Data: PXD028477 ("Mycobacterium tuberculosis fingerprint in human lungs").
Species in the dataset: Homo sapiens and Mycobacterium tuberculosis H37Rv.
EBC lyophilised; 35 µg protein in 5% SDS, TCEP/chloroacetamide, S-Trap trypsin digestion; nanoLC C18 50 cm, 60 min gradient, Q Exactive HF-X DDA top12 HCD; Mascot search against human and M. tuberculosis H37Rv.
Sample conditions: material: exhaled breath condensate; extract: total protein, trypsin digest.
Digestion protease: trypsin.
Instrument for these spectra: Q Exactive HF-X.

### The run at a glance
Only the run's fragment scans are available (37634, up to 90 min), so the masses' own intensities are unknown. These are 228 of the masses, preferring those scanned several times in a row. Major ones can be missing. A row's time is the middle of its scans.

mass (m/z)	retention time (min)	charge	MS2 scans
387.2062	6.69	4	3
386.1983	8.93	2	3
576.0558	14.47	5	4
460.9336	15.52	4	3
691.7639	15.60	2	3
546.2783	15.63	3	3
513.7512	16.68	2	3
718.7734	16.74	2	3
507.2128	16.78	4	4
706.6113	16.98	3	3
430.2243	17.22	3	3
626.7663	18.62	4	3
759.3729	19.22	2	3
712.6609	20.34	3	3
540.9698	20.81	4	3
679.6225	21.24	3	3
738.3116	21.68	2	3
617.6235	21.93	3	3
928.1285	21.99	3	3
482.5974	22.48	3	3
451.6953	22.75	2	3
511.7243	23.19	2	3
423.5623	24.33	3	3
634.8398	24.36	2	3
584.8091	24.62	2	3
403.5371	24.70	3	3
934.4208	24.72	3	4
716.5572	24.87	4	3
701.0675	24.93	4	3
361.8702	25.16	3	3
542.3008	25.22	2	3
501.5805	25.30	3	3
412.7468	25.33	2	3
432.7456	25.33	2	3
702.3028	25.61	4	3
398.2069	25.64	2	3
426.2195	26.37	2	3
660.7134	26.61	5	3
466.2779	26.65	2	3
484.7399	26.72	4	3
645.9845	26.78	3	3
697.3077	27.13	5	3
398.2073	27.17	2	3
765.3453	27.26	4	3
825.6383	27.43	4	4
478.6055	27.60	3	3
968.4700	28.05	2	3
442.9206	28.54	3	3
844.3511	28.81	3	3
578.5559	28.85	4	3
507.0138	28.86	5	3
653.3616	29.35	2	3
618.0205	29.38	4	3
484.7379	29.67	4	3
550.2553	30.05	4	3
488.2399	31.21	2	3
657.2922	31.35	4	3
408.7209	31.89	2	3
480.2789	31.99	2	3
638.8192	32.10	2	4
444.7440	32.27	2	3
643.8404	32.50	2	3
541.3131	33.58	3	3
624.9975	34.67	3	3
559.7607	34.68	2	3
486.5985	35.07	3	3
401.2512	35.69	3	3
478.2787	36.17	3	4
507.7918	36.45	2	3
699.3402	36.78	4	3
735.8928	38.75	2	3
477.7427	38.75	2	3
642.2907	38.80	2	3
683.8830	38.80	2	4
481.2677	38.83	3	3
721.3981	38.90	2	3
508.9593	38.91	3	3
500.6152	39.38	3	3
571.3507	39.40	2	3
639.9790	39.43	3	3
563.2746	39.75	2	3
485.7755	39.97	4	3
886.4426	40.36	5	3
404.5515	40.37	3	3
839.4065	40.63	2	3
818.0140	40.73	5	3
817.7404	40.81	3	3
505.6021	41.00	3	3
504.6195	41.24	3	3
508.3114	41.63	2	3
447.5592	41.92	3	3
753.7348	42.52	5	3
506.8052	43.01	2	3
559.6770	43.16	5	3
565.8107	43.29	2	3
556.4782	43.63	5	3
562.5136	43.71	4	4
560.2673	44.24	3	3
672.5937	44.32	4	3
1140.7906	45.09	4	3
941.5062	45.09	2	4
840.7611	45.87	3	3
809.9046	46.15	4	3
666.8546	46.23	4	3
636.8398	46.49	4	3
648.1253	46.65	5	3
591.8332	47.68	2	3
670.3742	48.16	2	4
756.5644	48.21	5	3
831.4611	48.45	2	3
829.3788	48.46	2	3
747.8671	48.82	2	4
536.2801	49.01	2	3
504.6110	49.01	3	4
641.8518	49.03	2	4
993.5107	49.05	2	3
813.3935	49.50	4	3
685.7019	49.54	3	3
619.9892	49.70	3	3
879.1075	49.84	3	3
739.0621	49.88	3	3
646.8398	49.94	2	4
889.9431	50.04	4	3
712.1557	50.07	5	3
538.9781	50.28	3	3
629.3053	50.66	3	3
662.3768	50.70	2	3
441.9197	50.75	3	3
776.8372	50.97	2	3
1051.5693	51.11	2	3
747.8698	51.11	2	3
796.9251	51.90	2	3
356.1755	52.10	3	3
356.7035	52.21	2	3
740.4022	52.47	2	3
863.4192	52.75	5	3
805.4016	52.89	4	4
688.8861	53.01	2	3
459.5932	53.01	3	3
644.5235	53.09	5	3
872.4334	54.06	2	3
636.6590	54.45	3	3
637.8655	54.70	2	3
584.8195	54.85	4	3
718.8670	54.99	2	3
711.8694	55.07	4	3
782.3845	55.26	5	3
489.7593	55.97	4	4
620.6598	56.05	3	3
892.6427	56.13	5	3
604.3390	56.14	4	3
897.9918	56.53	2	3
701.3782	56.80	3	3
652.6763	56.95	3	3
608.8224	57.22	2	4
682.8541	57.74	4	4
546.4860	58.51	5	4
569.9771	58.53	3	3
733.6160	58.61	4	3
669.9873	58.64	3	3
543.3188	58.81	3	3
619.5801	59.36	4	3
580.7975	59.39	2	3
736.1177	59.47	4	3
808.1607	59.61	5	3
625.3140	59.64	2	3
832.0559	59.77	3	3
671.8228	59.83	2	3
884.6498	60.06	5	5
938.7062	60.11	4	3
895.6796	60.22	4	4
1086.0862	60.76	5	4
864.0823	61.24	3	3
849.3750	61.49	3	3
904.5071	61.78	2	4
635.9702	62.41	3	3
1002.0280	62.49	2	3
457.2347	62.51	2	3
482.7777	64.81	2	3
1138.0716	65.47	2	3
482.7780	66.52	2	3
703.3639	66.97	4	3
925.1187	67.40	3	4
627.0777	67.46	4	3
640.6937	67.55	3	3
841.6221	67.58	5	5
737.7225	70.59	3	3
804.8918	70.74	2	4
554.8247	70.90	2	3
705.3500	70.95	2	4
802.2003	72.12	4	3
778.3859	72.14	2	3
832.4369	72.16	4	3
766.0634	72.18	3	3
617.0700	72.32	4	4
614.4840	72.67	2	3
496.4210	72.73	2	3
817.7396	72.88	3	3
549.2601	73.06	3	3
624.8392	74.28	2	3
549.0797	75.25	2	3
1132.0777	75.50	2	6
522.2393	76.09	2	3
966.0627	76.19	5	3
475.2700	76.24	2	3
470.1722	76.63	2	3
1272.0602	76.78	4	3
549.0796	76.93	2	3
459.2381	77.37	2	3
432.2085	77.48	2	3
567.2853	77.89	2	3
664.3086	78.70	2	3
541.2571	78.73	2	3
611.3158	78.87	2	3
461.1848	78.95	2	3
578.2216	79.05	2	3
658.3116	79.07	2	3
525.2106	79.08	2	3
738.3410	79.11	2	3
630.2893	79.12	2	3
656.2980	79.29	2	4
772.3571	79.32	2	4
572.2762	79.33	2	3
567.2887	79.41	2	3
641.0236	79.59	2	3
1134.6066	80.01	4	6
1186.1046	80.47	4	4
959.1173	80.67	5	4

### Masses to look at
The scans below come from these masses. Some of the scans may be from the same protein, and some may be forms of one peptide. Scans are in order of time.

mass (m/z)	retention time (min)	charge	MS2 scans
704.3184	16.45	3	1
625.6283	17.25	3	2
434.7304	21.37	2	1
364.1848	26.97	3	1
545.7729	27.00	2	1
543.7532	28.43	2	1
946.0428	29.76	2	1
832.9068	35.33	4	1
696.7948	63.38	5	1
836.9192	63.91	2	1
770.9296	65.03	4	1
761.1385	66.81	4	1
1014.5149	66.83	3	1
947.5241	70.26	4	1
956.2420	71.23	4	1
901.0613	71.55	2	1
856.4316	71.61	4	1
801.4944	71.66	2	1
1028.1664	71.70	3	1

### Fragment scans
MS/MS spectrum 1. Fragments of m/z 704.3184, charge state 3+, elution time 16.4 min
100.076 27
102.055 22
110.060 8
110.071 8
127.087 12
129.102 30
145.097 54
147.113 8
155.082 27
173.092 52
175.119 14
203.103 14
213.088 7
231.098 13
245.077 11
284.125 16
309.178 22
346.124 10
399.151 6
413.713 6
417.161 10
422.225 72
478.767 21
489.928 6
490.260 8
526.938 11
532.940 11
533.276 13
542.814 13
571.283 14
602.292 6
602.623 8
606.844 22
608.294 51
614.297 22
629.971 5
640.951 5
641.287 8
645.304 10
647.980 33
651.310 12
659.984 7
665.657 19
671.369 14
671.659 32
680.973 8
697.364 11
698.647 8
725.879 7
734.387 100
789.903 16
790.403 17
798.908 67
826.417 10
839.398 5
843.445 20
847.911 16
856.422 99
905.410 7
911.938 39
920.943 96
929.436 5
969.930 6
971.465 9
Best match: ATEDEGS(ph)EQKIPEATNRR
Match probability: 98%
Next best: nothing close
Source protein: Antithrombin-III (SERPINC1, P01008)
Interpreted peaks: 102.055 = E immonium, 145.097 = a2, 155.082 = b2-H2O, 173.092 = b2, 175.119 = y1, 203.103 = internal TE-CO, 213.088 = internal TE-H2O, 231.098 = internal TE, 245.077 = internal ED, 284.125 = b3-H2O, 309.178 = y5++, 346.124 = internal TED, 399.151 = b4-H2O, 413.713 = y7-NH3++, 417.161 = b4, 422.225 = y7++, 478.767 = y8++, 542.814 = y9++, 606.844 = y10++, 671.369 = y11++, 671.659 = prec-H3PO4+++, 698.647 = prec-NH3+++, 734.387 = y13-H3PO4++, 798.908 = y14-H3PO4++, 826.417 = y7-NH3, 843.445 = y7, 856.422 = y15-H3PO4++, 905.410 = y15++, 920.943 = y16-H3PO4++, 969.930 = y16++, 971.465 = y17-H3PO4++

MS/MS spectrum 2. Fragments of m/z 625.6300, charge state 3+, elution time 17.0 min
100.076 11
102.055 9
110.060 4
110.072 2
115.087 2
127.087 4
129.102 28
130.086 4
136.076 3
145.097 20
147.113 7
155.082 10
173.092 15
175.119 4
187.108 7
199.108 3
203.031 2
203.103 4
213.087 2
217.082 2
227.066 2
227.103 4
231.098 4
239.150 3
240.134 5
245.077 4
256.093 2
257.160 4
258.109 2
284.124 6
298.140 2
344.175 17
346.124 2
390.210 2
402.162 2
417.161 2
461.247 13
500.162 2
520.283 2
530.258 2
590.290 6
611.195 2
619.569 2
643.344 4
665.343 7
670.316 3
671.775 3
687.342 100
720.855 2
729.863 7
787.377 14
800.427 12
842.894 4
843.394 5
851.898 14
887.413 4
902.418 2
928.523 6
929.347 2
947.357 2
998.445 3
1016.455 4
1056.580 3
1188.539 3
Relative to scan 1, this peptide measures about 236.07 Da lighter. The peaks in common include that scan's b2, b4 and y1. Moved by the same mass, divided by the ion's charge: that scan's y15++ to 787.377 (y14++ here), y16++ to 851.898 (y15++ here).
Best match: ATEDEGSEQKIPEATNR
Match probability: 99%
Next best: nothing close
Source protein: Antithrombin-III (SERPINC1, P01008)
Interpreted peaks: 102.055 = E immonium, 145.097 = a2, 155.082 = b2-H2O, 173.092 = b2, 175.119 = y1, 199.108 = internal PE-CO, 203.103 = internal TE-CO, 213.087 = internal TE-H2O, 217.082 = internal SE, 227.066 = internal ED-H2O, 227.103 = internal PE, 231.098 = internal TE, 245.077 = internal ED, 257.160 = internal QK, 258.109 = internal EQ, 284.124 = b3-H2O, 298.140 = internal PEA, 344.175 = y6++, 346.124 = internal TED, 390.210 = y3, 402.162 = internal GSEQ, 417.161 = b4, 461.247 = y4, 520.283 = y9-NH3++, 590.290 = y5, 665.343 = y12++, 670.316 = y6-NH3, 687.342 = y6, 720.855 = y13-H2O++, 729.863 = y13++, 787.377 = y14++, 800.427 = y7, 842.894 = y15-H2O++, 843.394 = y15-H2O++ 13C, 851.898 = y15++, 902.418 = y16++, 928.523 = y8, 929.347 = b9-H2O, 947.357 = b9, 1056.580 = y9, 1188.539 = b11

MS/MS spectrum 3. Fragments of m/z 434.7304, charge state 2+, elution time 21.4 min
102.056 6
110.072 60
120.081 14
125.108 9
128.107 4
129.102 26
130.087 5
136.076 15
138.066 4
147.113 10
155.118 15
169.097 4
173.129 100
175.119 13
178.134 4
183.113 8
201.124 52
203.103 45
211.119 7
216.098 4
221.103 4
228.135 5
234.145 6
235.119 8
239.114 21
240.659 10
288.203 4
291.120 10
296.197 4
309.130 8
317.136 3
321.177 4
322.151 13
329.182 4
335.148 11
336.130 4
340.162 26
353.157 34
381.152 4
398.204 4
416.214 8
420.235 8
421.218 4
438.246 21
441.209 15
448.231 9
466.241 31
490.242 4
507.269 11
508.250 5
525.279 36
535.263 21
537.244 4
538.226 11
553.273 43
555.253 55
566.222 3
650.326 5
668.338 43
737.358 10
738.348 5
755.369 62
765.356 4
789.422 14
Best match: LSINTHPS
Match probability: 99%
Next best: nothing close
Source protein: Complement C3 (C3, P01024)
Interpreted peaks: 110.072 = H immonium, 173.129 = a2, 183.113 = b2-H2O, 201.124 = b2, 203.103 = y2, 211.119 = internal TH-CO, 216.098 = internal NT, 221.103 = internal TH-H2O, 228.135 = internal IN, 235.119 = internal HP, 239.114 = internal TH, 296.197 = b3-H2O, 322.151 = y3-H2O, 329.182 = internal INT, 335.148 = internal NTH-H2O, 340.162 = y3, 353.157 = internal NTH, 416.214 = internal SINT, 441.209 = y4, 466.241 = internal INTH, 537.244 = y5-H2O, 538.226 = y5-NH3, 555.253 = y5, 650.326 = y6-H2O, 668.338 = y6, 737.358 = y7-H2O, 738.348 = y7-NH3, 755.369 = y7

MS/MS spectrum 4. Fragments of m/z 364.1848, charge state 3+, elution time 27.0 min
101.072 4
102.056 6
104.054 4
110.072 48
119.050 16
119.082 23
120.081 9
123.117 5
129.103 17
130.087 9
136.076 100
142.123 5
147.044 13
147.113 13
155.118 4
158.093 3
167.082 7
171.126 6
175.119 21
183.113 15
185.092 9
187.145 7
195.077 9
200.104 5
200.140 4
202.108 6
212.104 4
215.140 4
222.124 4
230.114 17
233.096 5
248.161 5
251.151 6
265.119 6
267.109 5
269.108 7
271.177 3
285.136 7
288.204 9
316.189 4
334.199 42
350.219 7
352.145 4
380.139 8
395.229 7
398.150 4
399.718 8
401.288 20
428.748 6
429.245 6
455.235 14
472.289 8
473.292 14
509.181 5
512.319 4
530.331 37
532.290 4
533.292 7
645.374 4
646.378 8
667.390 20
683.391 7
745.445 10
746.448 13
Best match: YEMHELLR
Match probability: 99%
Next best: nothing close
Source protein: Protein Z-dependent protease inhibitor (SERPINA10, Q9UK55)
Interpreted peaks: 102.056 = E immonium, 104.054 = M immonium, 110.072 = H immonium, 136.076 = Y immonium, 158.093 = y1-NH3, 175.119 = y1, 265.119 = a2, 267.109 = internal HE, 269.108 = internal MH, 271.177 = y2-NH3, 288.204 = y2, 334.199 = y5++, 380.139 = internal EMH-H2O, 398.150 = internal EMH, 399.718 = y6++, 401.288 = y3, 455.235 = y7-H2O++, 512.319 = y4-H2O, 530.331 = y4, 667.390 = y5

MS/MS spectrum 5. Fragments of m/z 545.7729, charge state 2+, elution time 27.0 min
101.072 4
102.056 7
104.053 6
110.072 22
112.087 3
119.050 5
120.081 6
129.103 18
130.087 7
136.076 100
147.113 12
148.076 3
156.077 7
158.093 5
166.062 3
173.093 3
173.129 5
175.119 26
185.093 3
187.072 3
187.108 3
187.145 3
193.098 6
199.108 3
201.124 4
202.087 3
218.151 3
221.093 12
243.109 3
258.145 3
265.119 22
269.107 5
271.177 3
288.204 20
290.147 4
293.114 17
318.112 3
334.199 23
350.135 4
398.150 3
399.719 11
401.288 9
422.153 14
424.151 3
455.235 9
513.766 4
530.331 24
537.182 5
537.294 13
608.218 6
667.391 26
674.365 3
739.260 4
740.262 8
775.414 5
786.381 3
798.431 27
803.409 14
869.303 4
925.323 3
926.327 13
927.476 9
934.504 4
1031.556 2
The same neutral mass as scan 4, at another charge and at about the same time. The peaks in common include that scan's y1, y2, y3, y4, y5, y5++ and y6++.
Best match: YEMHELLR
Match probability: 99%
Next best: nothing close
Source protein: Protein Z-dependent protease inhibitor (SERPINA10, Q9UK55)
Interpreted peaks: 102.056 = E immonium, 104.053 = M immonium, 110.072 = H immonium, 112.087 = R-NH3 immonium, 136.076 = Y immonium, 158.093 = y1-NH3, 175.119 = y1, 265.119 = a2, 269.107 = internal MH, 271.177 = y2-NH3, 288.204 = y2, 293.114 = b2, 334.199 = y5++, 398.150 = internal EMH, 399.719 = y6++, 401.288 = y3, 424.151 = b3, 455.235 = y7-H2O++, 530.331 = y4, 667.391 = y5, 798.431 = y6, 927.476 = y7

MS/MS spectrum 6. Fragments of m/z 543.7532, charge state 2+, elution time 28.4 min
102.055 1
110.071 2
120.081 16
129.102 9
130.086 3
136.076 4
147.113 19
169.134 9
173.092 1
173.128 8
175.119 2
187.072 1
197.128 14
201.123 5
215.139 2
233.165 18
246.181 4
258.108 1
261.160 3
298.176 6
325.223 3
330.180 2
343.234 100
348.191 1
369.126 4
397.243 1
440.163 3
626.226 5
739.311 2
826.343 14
Best match: FISLGEAC(cys)K
Match probability: 90%
Next best: nothing close
Source protein: Complement C3 (C3, P01024)
Interpreted peaks: 102.055 = E immonium, 120.081 = F immonium, 129.102 = y1-H2O, 130.086 = y1-NH3, 147.113 = y1, 233.165 = a2, 258.108 = internal GEA, 261.160 = b2, 330.180 = b3-H2O, 348.191 = b3, 369.126 = y2, 440.163 = y3, 626.226 = y5, 739.311 = y6, 826.343 = y7

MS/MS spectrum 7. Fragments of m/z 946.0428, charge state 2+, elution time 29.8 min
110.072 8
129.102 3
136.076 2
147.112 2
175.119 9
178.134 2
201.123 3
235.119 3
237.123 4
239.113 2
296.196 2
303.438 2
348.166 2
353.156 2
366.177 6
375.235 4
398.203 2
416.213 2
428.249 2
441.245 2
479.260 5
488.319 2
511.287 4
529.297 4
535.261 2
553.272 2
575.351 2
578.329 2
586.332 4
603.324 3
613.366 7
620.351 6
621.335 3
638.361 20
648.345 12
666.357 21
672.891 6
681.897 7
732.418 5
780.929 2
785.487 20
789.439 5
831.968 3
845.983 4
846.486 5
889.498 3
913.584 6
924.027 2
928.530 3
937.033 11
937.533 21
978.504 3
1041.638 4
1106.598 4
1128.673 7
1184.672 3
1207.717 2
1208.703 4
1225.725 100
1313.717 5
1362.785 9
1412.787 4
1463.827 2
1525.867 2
Against scan 3, this peptide measures about 1022.62 Da heavier. Recurring here: that scan's b2. Moved by the same mass: scan 3's y2 to 1225.725 (y11 here), y3 to 1362.785 (y12 here), y4 to 1463.827 (y13 here).
Best match: LSINTHPSQKPLSITVR
Match probability: 99%
Next best: nothing close
Source protein: Complement C3 (C3, P01024)
Interpreted peaks: 110.072 = H immonium, 175.119 = y1, 201.123 = b2, 235.119 = internal HP, 239.113 = internal TH, 296.196 = b3-H2O, 353.156 = internal NTH, 375.235 = y3, 416.213 = internal SINT, 428.249 = b4, 441.245 = internal PSQK, 488.319 = y4, 511.287 = b5-H2O, 529.297 = b5, 575.351 = y5, 613.366 = y11++, 638.361 = a6, 648.345 = b6-H2O, 666.357 = b6, 672.891 = y12-H2O++, 681.897 = y12++, 732.418 = y13++, 780.929 = y14-NH3++, 785.487 = y7, 789.439 = y14++, 845.983 = y15++, 846.486 = y15++ 13C, 889.498 = y16++, 913.584 = y8, 937.033 = prec-H2O++, 937.533 = prec-NH3++, 978.504 = b9, 1041.638 = y9, 1106.598 = b10, 1128.673 = y10, 1207.717 = y11-H2O, 1208.703 = y11-NH3, 1225.725 = y11, 1362.785 = y12, 1463.827 = y13

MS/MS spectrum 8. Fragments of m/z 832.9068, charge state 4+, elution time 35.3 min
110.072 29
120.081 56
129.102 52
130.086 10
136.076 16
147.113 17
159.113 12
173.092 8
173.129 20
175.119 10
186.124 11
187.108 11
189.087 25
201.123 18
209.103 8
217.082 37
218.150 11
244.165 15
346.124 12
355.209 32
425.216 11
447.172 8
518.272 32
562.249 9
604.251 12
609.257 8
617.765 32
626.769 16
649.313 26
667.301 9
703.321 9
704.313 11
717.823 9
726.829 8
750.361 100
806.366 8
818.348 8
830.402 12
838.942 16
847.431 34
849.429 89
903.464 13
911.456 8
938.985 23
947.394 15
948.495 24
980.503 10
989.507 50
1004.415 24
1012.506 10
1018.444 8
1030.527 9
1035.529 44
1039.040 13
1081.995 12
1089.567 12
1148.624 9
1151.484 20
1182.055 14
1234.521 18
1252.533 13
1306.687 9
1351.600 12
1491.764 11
Best match: SEETKENEGFTVTAEGKGQGTLSVVTMYHAK
Match probability: 99%
Next best: nothing close
Source protein: Complement C3 (C3, P01024)
Interpreted peaks: 110.072 = H immonium, 120.081 = F immonium, 129.102 = y1-H2O, 130.086 = y1-NH3, 136.076 = Y immonium, 147.113 = y1, 159.113 = internal SV-CO, 173.092 = internal TA, 186.124 = internal GK, 187.108 = internal SV, 189.087 = a2, 201.123 = y2-NH3, 209.103 = internal HA, 217.082 = b2, 218.150 = y2, 346.124 = b3, 355.209 = y3, 425.216 = y7++, 447.172 = b4, 518.272 = y4, 617.765 = b11-H2O++, 626.769 = b11++, 649.313 = y5, 667.301 = b12-H2O++, 704.313 = b6, 717.823 = b13-H2O++, 726.829 = b13++, 750.361 = y6, 818.348 = b7, 838.942 = y16++, 849.429 = y7, 903.464 = y17++, 938.985 = y18++, 947.394 = b8, 948.495 = y8, 980.503 = y19-H2O++, 989.507 = y19++, 1004.415 = b9, 1030.527 = y20-NH3++, 1035.529 = y9, 1039.040 = y20++, 1081.995 = b21-H2O++, 1089.567 = y21++, 1148.624 = y10, 1151.484 = b10, 1182.055 = b23-H2O++, 1234.521 = b11-H2O, 1252.533 = b11, 1306.687 = y12, 1351.600 = b12, 1491.764 = y14

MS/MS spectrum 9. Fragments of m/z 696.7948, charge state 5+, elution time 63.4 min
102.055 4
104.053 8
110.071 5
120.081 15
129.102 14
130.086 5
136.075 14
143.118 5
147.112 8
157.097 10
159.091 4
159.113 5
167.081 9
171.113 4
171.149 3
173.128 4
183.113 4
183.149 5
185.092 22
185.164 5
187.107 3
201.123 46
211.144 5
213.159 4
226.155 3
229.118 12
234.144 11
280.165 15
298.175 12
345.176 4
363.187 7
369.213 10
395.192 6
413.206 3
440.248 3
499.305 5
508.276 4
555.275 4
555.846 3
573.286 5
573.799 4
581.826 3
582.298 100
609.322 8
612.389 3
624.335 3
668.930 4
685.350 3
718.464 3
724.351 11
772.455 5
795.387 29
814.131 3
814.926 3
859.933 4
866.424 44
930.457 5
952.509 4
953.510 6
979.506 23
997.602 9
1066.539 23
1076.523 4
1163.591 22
Best match: VAEGTQVLELPFKGDDITMVLILPKPEKSLAK
Match probability: 90%
Next best: nothing close
Source protein: Antithrombin-III (SERPINC1, P01008)
Interpreted peaks: 102.055 = E immonium, 104.053 = M immonium, 120.081 = F immonium, 129.102 = y1-H2O, 130.086 = y1-NH3, 143.118 = a2, 147.112 = y1, 171.113 = b2, 201.123 = y2-NH3, 499.305 = y9++, 555.846 = y10++, 612.389 = y11++, 668.930 = y12++, 685.350 = b7, 718.464 = y13++, 772.455 = y7, 814.131 = y22+++, 997.602 = y9

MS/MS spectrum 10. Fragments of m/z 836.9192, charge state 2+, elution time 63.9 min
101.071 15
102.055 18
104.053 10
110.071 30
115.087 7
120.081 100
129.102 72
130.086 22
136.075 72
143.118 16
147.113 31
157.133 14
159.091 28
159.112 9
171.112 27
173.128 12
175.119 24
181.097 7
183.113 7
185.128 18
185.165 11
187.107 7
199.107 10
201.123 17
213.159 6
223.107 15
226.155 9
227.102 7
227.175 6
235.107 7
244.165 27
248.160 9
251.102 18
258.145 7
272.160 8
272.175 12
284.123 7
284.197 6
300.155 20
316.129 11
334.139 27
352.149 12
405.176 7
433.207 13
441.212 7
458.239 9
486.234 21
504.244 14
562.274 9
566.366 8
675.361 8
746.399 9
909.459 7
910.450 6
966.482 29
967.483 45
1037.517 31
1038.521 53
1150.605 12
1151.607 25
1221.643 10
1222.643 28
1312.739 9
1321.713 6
Best match: not identified

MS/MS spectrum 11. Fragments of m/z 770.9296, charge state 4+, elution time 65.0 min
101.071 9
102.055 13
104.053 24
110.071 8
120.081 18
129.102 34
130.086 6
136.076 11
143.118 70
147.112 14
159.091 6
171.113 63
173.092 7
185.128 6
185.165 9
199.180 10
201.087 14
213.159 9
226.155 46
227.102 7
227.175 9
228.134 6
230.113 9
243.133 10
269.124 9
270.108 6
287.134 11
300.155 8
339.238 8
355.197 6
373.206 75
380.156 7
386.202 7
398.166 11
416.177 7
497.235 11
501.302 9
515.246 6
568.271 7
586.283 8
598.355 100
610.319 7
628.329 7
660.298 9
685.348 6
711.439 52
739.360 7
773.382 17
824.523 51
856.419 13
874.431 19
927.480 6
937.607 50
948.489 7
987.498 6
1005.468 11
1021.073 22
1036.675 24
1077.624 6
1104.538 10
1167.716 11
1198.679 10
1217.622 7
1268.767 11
Relative to scan 9, the neutral mass is about 399.25 Da lighter. The peaks in common include that scan's b2, b7 and y1. Moved by the same mass: scan 9's y7 to 373.206 (y3 here), y9 to 598.355 (y5 here).
Best match: VAEGTQVLELPFKGDDITMVLILPKPEK
Match probability: 99%
Next best: nothing close
Source protein: Antithrombin-III (SERPINC1, P01008)
Interpreted peaks: 101.071 = Q immonium, 102.055 = E immonium, 104.053 = M immonium, 120.081 = F immonium, 129.102 = y1-H2O, 130.086 = y1-NH3, 143.118 = a2, 147.112 = y1, 171.113 = b2, 173.092 = internal AE-CO, 185.165 = internal VL-CO, 199.180 = internal LI-CO, 201.087 = internal AE, 213.159 = internal VL, 226.155 = internal PK, 227.102 = internal PE, 227.175 = internal LI, 228.134 = internal QV, 230.113 = internal TQ, 243.133 = internal LE, 269.124 = internal GTQ-H2O, 287.134 = internal GTQ, 300.155 = b3, 339.238 = internal LPK, 355.197 = y3-H2O, 373.206 = y3, 386.202 = internal GTQV, 416.177 = internal EGTQ, 501.302 = y4, 568.271 = b6-H2O, 586.283 = b6, 598.355 = y5, 660.298 = internal PFKGDD, 685.348 = b7, 711.439 = y6, 824.523 = y7, 927.480 = b9, 937.607 = y8, 948.489 = b18-H2O++, 1021.073 = y18++, 1036.675 = y9, 1077.624 = y19++, 1167.716 = y10, 1198.679 = y21++, 1268.767 = y11

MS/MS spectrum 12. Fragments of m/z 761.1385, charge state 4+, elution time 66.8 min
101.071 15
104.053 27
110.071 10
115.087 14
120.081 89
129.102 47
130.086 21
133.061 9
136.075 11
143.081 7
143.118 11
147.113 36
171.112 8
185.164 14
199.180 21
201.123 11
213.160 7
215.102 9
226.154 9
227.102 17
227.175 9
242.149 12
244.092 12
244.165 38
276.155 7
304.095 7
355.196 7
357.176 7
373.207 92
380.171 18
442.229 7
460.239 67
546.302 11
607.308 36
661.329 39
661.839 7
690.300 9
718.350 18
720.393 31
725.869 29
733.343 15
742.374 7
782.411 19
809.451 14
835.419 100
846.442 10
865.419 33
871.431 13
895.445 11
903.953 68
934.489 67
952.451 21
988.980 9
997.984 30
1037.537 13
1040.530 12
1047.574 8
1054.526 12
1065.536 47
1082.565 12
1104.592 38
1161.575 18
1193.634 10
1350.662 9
Best match: FRIEDGFSLKEQLQDMGLVDLFSPEK
Match probability: 99%
Next best: nothing close
Source protein: Antithrombin-III (SERPINC1, P01008)
Interpreted peaks: 101.071 = Q immonium, 104.053 = M immonium, 120.081 = F immonium, 129.102 = y1-H2O, 130.086 = y1-NH3, 143.118 = internal GL-CO, 147.113 = y1, 171.112 = internal GL, 185.164 = internal LV-CO, 201.123 = internal SL, 213.160 = internal LV, 215.102 = internal VD, 227.102 = internal PE, 242.149 = internal QL, 244.092 = internal QD, 276.155 = y2, 304.095 = internal DMG, 355.196 = y3-H2O, 357.176 = internal LQD, 373.207 = y3, 442.229 = y4-H2O, 460.239 = y4, 546.302 = b4, 607.308 = y5, 661.329 = b5, 661.839 = b11++, 718.350 = b6, 720.393 = y6, 725.869 = b12++, 782.411 = b13++, 835.419 = y7, 846.442 = b14++, 865.419 = b7, 895.445 = b15-NH3++, 903.953 = b15++, 934.489 = y8, 952.451 = b8, 988.980 = b17-H2O++, 997.984 = b17++, 1037.537 = a9, 1047.574 = y9, 1054.526 = b18++, 1065.536 = b9, 1104.592 = y10, 1161.575 = b20++, 1193.634 = b10, 1350.662 = y12

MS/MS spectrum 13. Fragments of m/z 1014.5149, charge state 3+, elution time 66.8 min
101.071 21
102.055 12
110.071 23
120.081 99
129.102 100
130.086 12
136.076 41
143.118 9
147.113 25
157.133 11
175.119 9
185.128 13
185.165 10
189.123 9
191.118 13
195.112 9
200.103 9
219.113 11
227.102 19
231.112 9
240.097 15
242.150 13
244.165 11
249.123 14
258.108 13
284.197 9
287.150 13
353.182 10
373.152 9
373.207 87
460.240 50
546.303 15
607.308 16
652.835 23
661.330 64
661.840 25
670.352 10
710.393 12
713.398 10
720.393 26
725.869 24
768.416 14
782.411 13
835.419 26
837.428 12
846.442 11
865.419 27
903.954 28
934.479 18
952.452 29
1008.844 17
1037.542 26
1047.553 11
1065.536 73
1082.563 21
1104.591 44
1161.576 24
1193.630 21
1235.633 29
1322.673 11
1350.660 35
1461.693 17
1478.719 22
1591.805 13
Same neutral mass as scan 12, at another charge and at about the same time. Recurring here: scan 12's y3, y4, y5, y6, y7, y8, y10 and y12.
Best match: FRIEDGFSLKEQLQDMGLVDLFSPEK
Match probability: 99%
Next best: nothing close
Source protein: Antithrombin-III (SERPINC1, P01008)
Interpreted peaks: 101.071 = Q immonium, 102.055 = E immonium, 120.081 = F immonium, 129.102 = y1-H2O, 130.086 = y1-NH3, 147.113 = y1, 227.102 = internal PE, 240.097 = internal EQ-H2O, 242.150 = internal QL, 258.108 = internal EQ, 287.150 = b2-NH3, 373.207 = y3, 460.240 = y4, 546.303 = b4, 607.308 = y5, 652.835 = b11-H2O++, 661.330 = b5, 661.840 = b11++, 720.393 = y6, 725.869 = b12++, 782.411 = b13++, 835.419 = y7, 837.428 = b14-H2O++, 846.442 = b14++, 865.419 = b7, 903.954 = b15++, 934.479 = y8, 952.452 = b8, 1008.844 = prec-NH3+++, 1037.542 = a9, 1065.536 = b9, 1104.591 = y10, 1161.576 = b20++, 1193.630 = b10, 1235.633 = y11, 1322.673 = b11, 1350.660 = y12, 1461.693 = y13-NH3, 1478.719 = y13, 1591.805 = y14

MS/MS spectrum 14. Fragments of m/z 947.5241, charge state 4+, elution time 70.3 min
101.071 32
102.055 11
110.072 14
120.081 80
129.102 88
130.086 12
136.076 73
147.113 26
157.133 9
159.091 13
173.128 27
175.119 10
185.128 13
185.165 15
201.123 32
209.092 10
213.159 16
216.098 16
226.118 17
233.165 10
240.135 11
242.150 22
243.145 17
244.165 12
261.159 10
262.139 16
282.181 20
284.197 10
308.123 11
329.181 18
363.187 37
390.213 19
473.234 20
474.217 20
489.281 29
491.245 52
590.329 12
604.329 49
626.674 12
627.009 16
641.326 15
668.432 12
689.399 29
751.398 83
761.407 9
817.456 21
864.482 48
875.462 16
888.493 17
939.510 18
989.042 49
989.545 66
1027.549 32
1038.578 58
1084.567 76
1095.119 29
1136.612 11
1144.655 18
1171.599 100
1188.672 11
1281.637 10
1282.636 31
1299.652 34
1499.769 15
Best match: NKFVTVQATFGTQVVEKVVLVSLQSGYLFIQTDK
Match probability: 99%
Next best: nothing close
Source protein: Complement C3 (C3, P01024)
Interpreted peaks: 101.071 = Q immonium, 102.055 = E immonium, 120.081 = F immonium, 129.102 = y1-H2O, 130.086 = y1-NH3, 136.076 = Y immonium, 147.113 = y1, 173.128 = internal VT-CO, 185.165 = internal VL-CO, 201.123 = internal VT, 213.159 = internal VL, 216.098 = internal QS, 226.118 = b2-NH3, 233.165 = internal LF-CO, 242.150 = internal LQ, 243.145 = b2, 261.159 = internal LF, 262.139 = y2, 308.123 = internal SGY, 329.181 = internal TVQ, 363.187 = y3, 390.213 = b3, 473.234 = y4-H2O, 474.217 = y4-NH3, 489.281 = b4, 491.245 = y4, 590.329 = b5, 604.329 = y5, 626.674 = b17+++, 627.009 = b17+++ 13C, 641.326 = y11-H2O++, 689.399 = b6, 751.398 = y6, 761.407 = b14++, 817.456 = b7, 864.482 = y7, 875.462 = b16++, 888.493 = b8, 939.510 = b17++, 989.042 = b18++, 989.545 = b9, 1027.549 = y8, 1038.578 = b19++, 1084.567 = y9, 1095.119 = b20++, 1136.612 = b10, 1144.655 = b21++, 1171.599 = y10, 1281.637 = y11-H2O, 1282.636 = y11-NH3, 1299.652 = y11, 1499.769 = y13

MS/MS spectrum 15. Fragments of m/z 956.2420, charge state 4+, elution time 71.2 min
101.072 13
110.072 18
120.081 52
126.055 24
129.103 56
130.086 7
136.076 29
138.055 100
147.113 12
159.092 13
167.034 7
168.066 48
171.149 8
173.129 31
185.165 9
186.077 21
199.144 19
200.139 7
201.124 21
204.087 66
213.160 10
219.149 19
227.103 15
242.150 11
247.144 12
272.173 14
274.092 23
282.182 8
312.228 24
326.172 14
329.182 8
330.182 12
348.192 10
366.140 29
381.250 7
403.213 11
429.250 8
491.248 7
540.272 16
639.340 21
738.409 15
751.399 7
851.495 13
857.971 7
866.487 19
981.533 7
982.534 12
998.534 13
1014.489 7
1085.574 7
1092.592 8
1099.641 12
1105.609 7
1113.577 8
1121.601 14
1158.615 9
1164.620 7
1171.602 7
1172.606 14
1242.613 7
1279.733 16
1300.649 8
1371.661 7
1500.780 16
Best match: SLAKVEKELTPEVLQEWLDELEEMMLVVHMPR
Match probability: 90%
Next best: nothing close
Source protein: Antithrombin-III (SERPINC1, P01008)
Interpreted peaks: 101.072 = Q immonium, 110.072 = H immonium, 159.092 = W immonium, 173.129 = a2, 201.124 = b2, 272.173 = y2, 326.172 = internal PEV, 403.213 = y3, 540.272 = y4, 639.340 = y5, 738.409 = y6, 851.495 = y7, 982.534 = y8, 1014.489 = y16++, 1099.641 = b10, 1113.577 = y9, 1242.613 = y10, 1371.661 = y11
Another precursor seems to contribute: VVLVSLQSGYLFIQTDK, 2+, precursor 955.54. Ions: 147.113 = y1, 199.144 = b2, 312.228 = b3, 491.248 = y4, 751.399 = y6, 1171.602 = y10

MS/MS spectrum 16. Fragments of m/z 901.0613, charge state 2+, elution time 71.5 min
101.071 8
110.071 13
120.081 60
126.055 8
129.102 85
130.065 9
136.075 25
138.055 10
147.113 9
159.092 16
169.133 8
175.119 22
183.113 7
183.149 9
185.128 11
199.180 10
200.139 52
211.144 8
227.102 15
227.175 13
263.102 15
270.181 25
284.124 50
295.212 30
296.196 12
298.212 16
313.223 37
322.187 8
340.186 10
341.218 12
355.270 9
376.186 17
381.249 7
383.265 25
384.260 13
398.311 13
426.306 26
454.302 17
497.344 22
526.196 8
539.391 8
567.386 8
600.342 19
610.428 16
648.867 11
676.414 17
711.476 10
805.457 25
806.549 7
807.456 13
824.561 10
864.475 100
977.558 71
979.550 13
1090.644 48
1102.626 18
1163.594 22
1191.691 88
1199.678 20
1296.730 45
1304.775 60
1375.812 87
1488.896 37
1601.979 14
Best match: AKLIALTLLGMGLALFR
Match probability: 99%
Next best: nothing close
Source protein: Serum paraoxonase/arylesterase 1 (PON1, P27169)
Interpreted peaks: 120.081 = F immonium, 175.119 = y1, 183.113 = b2-NH3, 185.128 = internal IA, 199.180 = internal LI-CO, 200.139 = b2, 227.175 = internal LI, 295.212 = b3-H2O, 296.196 = b3-NH3, 298.212 = internal LIA, 313.223 = b3, 322.187 = y2, 355.270 = internal KLI, 398.311 = a4, 426.306 = b4, 497.344 = b5, 610.428 = b6, 676.414 = y6, 711.476 = b7, 806.549 = b8-H2O, 807.456 = y7, 824.561 = b8, 864.475 = y8, 977.558 = y9, 1090.644 = y10, 1191.691 = y11, 1304.775 = y12, 1375.812 = y13, 1488.896 = y14, 1601.979 = y15

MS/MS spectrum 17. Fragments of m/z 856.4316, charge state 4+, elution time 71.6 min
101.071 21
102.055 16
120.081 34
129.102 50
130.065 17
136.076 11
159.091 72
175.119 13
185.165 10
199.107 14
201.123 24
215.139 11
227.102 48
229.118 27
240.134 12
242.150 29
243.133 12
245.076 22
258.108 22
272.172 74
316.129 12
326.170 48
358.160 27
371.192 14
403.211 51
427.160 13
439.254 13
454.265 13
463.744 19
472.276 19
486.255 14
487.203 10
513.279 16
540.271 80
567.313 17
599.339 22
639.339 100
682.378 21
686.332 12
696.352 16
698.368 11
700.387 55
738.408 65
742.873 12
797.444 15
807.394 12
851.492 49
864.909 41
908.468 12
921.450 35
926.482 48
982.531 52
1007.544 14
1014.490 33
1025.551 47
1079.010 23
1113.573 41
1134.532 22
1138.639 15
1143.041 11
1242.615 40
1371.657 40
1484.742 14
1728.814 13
Compared with scan 15, the neutral mass is about 399.24 Da lighter. Recurring here: that scan's y5, y6, y7, y8, y9, y10, y11 and y16++. Moved by the same mass: scan 15's b10 to 700.387 (b6 here).
Best match: VEKELTPEVLQEWLDELEEMMLVVHMPR
Match probability: 99%
Next best: nothing close
Source protein: Antithrombin-III (SERPINC1, P01008)
Interpreted peaks: 101.071 = Q immonium, 102.055 = E immonium, 159.091 = W immonium, 175.119 = y1, 199.107 = internal TP, 201.123 = a2, 215.139 = internal LT, 227.102 = internal PE, 229.118 = b2, 242.150 = internal LQ, 243.133 = internal EL, 245.076 = internal DE, 258.108 = internal QE, 272.172 = y2, 316.129 = internal EW, 326.170 = internal PEV, 358.160 = internal LDE, 371.192 = internal LQE, 403.211 = y3, 439.254 = internal PEVL, 463.744 = b8++, 472.276 = internal KELT, 486.255 = b4, 487.203 = internal DELE, 513.279 = b9++, 540.271 = y4, 567.313 = internal PEVLQ, 599.339 = b5, 639.339 = y5, 682.378 = b6-H2O, 686.332 = y11++, 696.352 = internal PEVLQE, 698.368 = b12++, 700.387 = b6, 738.408 = y6, 742.873 = y12++, 797.444 = b7, 807.394 = y13++, 851.492 = y7, 864.909 = y14++, 908.468 = b8-H2O, 921.450 = y15++, 926.482 = b8, 982.531 = y8, 1007.544 = b9-H2O, 1014.490 = y16++, 1025.551 = b9, 1079.010 = y17++, 1113.573 = y9, 1134.532 = y18-NH3++, 1138.639 = b10, 1143.041 = y18++, 1242.615 = y10, 1371.657 = y11, 1484.742 = y12, 1728.814 = y14

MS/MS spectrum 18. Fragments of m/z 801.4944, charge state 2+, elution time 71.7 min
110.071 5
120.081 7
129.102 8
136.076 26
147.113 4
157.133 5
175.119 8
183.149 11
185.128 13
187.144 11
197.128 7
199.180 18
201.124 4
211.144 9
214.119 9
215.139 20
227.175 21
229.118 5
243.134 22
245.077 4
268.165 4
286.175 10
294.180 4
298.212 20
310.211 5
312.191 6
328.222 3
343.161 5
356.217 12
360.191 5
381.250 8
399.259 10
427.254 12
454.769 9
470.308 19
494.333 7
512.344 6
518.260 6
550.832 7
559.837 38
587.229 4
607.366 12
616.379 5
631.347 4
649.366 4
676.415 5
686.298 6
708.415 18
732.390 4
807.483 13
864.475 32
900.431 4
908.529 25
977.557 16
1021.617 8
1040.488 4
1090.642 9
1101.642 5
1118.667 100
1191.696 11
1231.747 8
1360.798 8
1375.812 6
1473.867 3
Compared with scan 16, the neutral mass is about 199.13 Da lighter. Recurring here: scan 16's y1, y6, y8, y9, y10, y11 and y13. Moved by the same mass: that scan's b4 to 227.175 (b2 here), b5 to 298.212 (b3 here), b7 to 512.344 (b5 here).
Best match: LIALTLLGMGLALFR
Match probability: 99%
Next best: nothing close
Source protein: Serum paraoxonase/arylesterase 1 (PON1, P27169)
Interpreted peaks: 120.081 = F immonium, 175.119 = y1, 199.180 = a2, 227.175 = b2, 268.165 = internal ALT-H2O, 286.175 = internal ALT, 298.212 = b3, 310.211 = internal LTL-H2O, 328.222 = internal LTL, 399.259 = internal IALT, 494.333 = b5-H2O, 512.344 = b5, 676.415 = y6, 864.475 = y8, 977.557 = y9, 1090.642 = y10, 1191.696 = y11, 1375.812 = y13
Another precursor seems to contribute: GGVEDEVTLSAYITIALLEIPLTVTHPVVR, 4+, precursor 802.20. Ions: 214.119 = b3, 343.161 = b4, 470.308 = y4, 587.229 = b6, 607.366 = y5, 686.298 = b7, 708.415 = y6, 807.483 = y7, 900.431 = b9, 908.529 = y8, 1021.617 = y9, 1118.667 = y10, 1231.747 = y11, 1360.798 = y12

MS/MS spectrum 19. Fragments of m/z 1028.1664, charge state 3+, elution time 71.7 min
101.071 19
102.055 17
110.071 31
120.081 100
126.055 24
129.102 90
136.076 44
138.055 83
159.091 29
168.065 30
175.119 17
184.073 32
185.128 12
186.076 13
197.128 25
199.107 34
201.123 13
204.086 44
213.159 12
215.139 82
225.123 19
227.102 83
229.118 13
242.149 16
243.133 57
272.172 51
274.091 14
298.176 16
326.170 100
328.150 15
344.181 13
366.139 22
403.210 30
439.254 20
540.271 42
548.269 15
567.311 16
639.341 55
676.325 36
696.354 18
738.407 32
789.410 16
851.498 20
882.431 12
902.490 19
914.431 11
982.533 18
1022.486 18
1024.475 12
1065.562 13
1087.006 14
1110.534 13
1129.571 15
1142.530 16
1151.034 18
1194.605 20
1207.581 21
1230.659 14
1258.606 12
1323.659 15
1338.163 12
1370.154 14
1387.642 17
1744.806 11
Compared with scan 17, this peptide measures about 340.22 Da lighter. Recurring here: that scan's y1, y2, y3, y4, y5, y6, y7 and y8.
Best match: ELTPEVLQEWLDELEEM(ox)MLVVHMPR
Match probability: 95%
Next best: ELTPEVLQEWLDELEEMM(ox)LVVHMPR, 5%
Localization is not certain.
Source protein: Antithrombin-III (SERPINC1, P01008)
Interpreted peaks (top candidate): 101.071 = Q immonium, 102.055 = a1, 110.071 = H immonium, 159.091 = W immonium, 175.119 = y1, 199.107 = internal TP, 201.123 = internal EV-CO, 213.159 = internal VL, 215.139 = a2, 225.123 = b2-H2O, 227.102 = internal PE, 229.118 = internal EV, 242.149 = internal LQ, 243.133 = b2, 272.172 = y2, 326.170 = b3-H2O, 328.150 = internal TPE, 344.181 = b3, 403.210 = y3, 439.254 = internal PEVL, 540.271 = y4, 567.311 = internal PEVLQ, 639.341 = y5, 696.354 = internal PEVLQE, 738.407 = y6, 851.498 = y7, 982.533 = y8, 1022.486 = y16++, 1065.562 = y9-CH4SO, 1087.006 = y17++, 1129.571 = y9, 1142.530 = y18-NH3++, 1151.034 = y18++, 1194.605 = y10-CH4SO, 1207.581 = y19++, 1258.606 = y10, 1323.659 = y11-CH4SO, 1338.163 = y22-CH4SO++, 1370.154 = y22++, 1387.642 = y11, 1744.806 = y14

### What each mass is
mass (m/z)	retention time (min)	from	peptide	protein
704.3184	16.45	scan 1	ATEDEGS(ph)EQKIPEATNRR	SERPINC1
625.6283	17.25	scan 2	ATEDEGSEQKIPEATNR	SERPINC1
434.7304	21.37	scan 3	LSINTHPS	C3
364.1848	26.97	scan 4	YEMHELLR	SERPINA10
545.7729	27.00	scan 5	YEMHELLR	SERPINA10
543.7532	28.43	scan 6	FISLGEAC(cys)K	C3
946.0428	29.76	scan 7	LSINTHPSQKPLSITVR	C3
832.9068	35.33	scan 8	SEETKENEGFTVTAEGKGQGTLSVVTMYHAK	C3
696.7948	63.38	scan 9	VAEGTQVLELPFKGDDITMVLILPKPEKSLAK	SERPINC1
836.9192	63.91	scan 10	unlabelled	-
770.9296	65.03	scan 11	VAEGTQVLELPFKGDDITMVLILPKPEK	SERPINC1
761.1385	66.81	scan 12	FRIEDGFSLKEQLQDMGLVDLFSPEK	SERPINC1
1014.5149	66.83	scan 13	FRIEDGFSLKEQLQDMGLVDLFSPEK	SERPINC1
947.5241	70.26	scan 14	NKFVTVQATFGTQVVEKVVLVSLQSGYLFIQTDK	C3
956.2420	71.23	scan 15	SLAKVEKELTPEVLQEWLDELEEMMLVVHMPR	SERPINC1
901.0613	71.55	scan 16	AKLIALTLLGMGLALFR	PON1
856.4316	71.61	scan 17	VEKELTPEVLQEWLDELEEMMLVVHMPR	SERPINC1
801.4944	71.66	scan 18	LIALTLLGMGLALFR	PON1
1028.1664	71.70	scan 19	ELTPEVLQEWLDELEEM(ox)MLVVHMPR (site uncertain)	SERPINC1

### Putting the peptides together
- Scans 1, 2, 9, 11, 12, 13, 15, 17 and 19: 8 peptides of Antithrombin-III (SERPINC1, P01008). These scans cover residues 62-79 and 295-380 of its 464 residues.
- Scans 3, 6, 7, 8 and 14: 5 peptides of Complement C3 (C3, P01024). These scans cover residues 103-136, 409-425, 713-721 and 1321-1351 of its 1663 residues.
- Scans 16 and 18: 2 peptides of Serum paraoxonase/arylesterase 1 (PON1, P27169). These scans cover residues 2-18 of its 355 residues.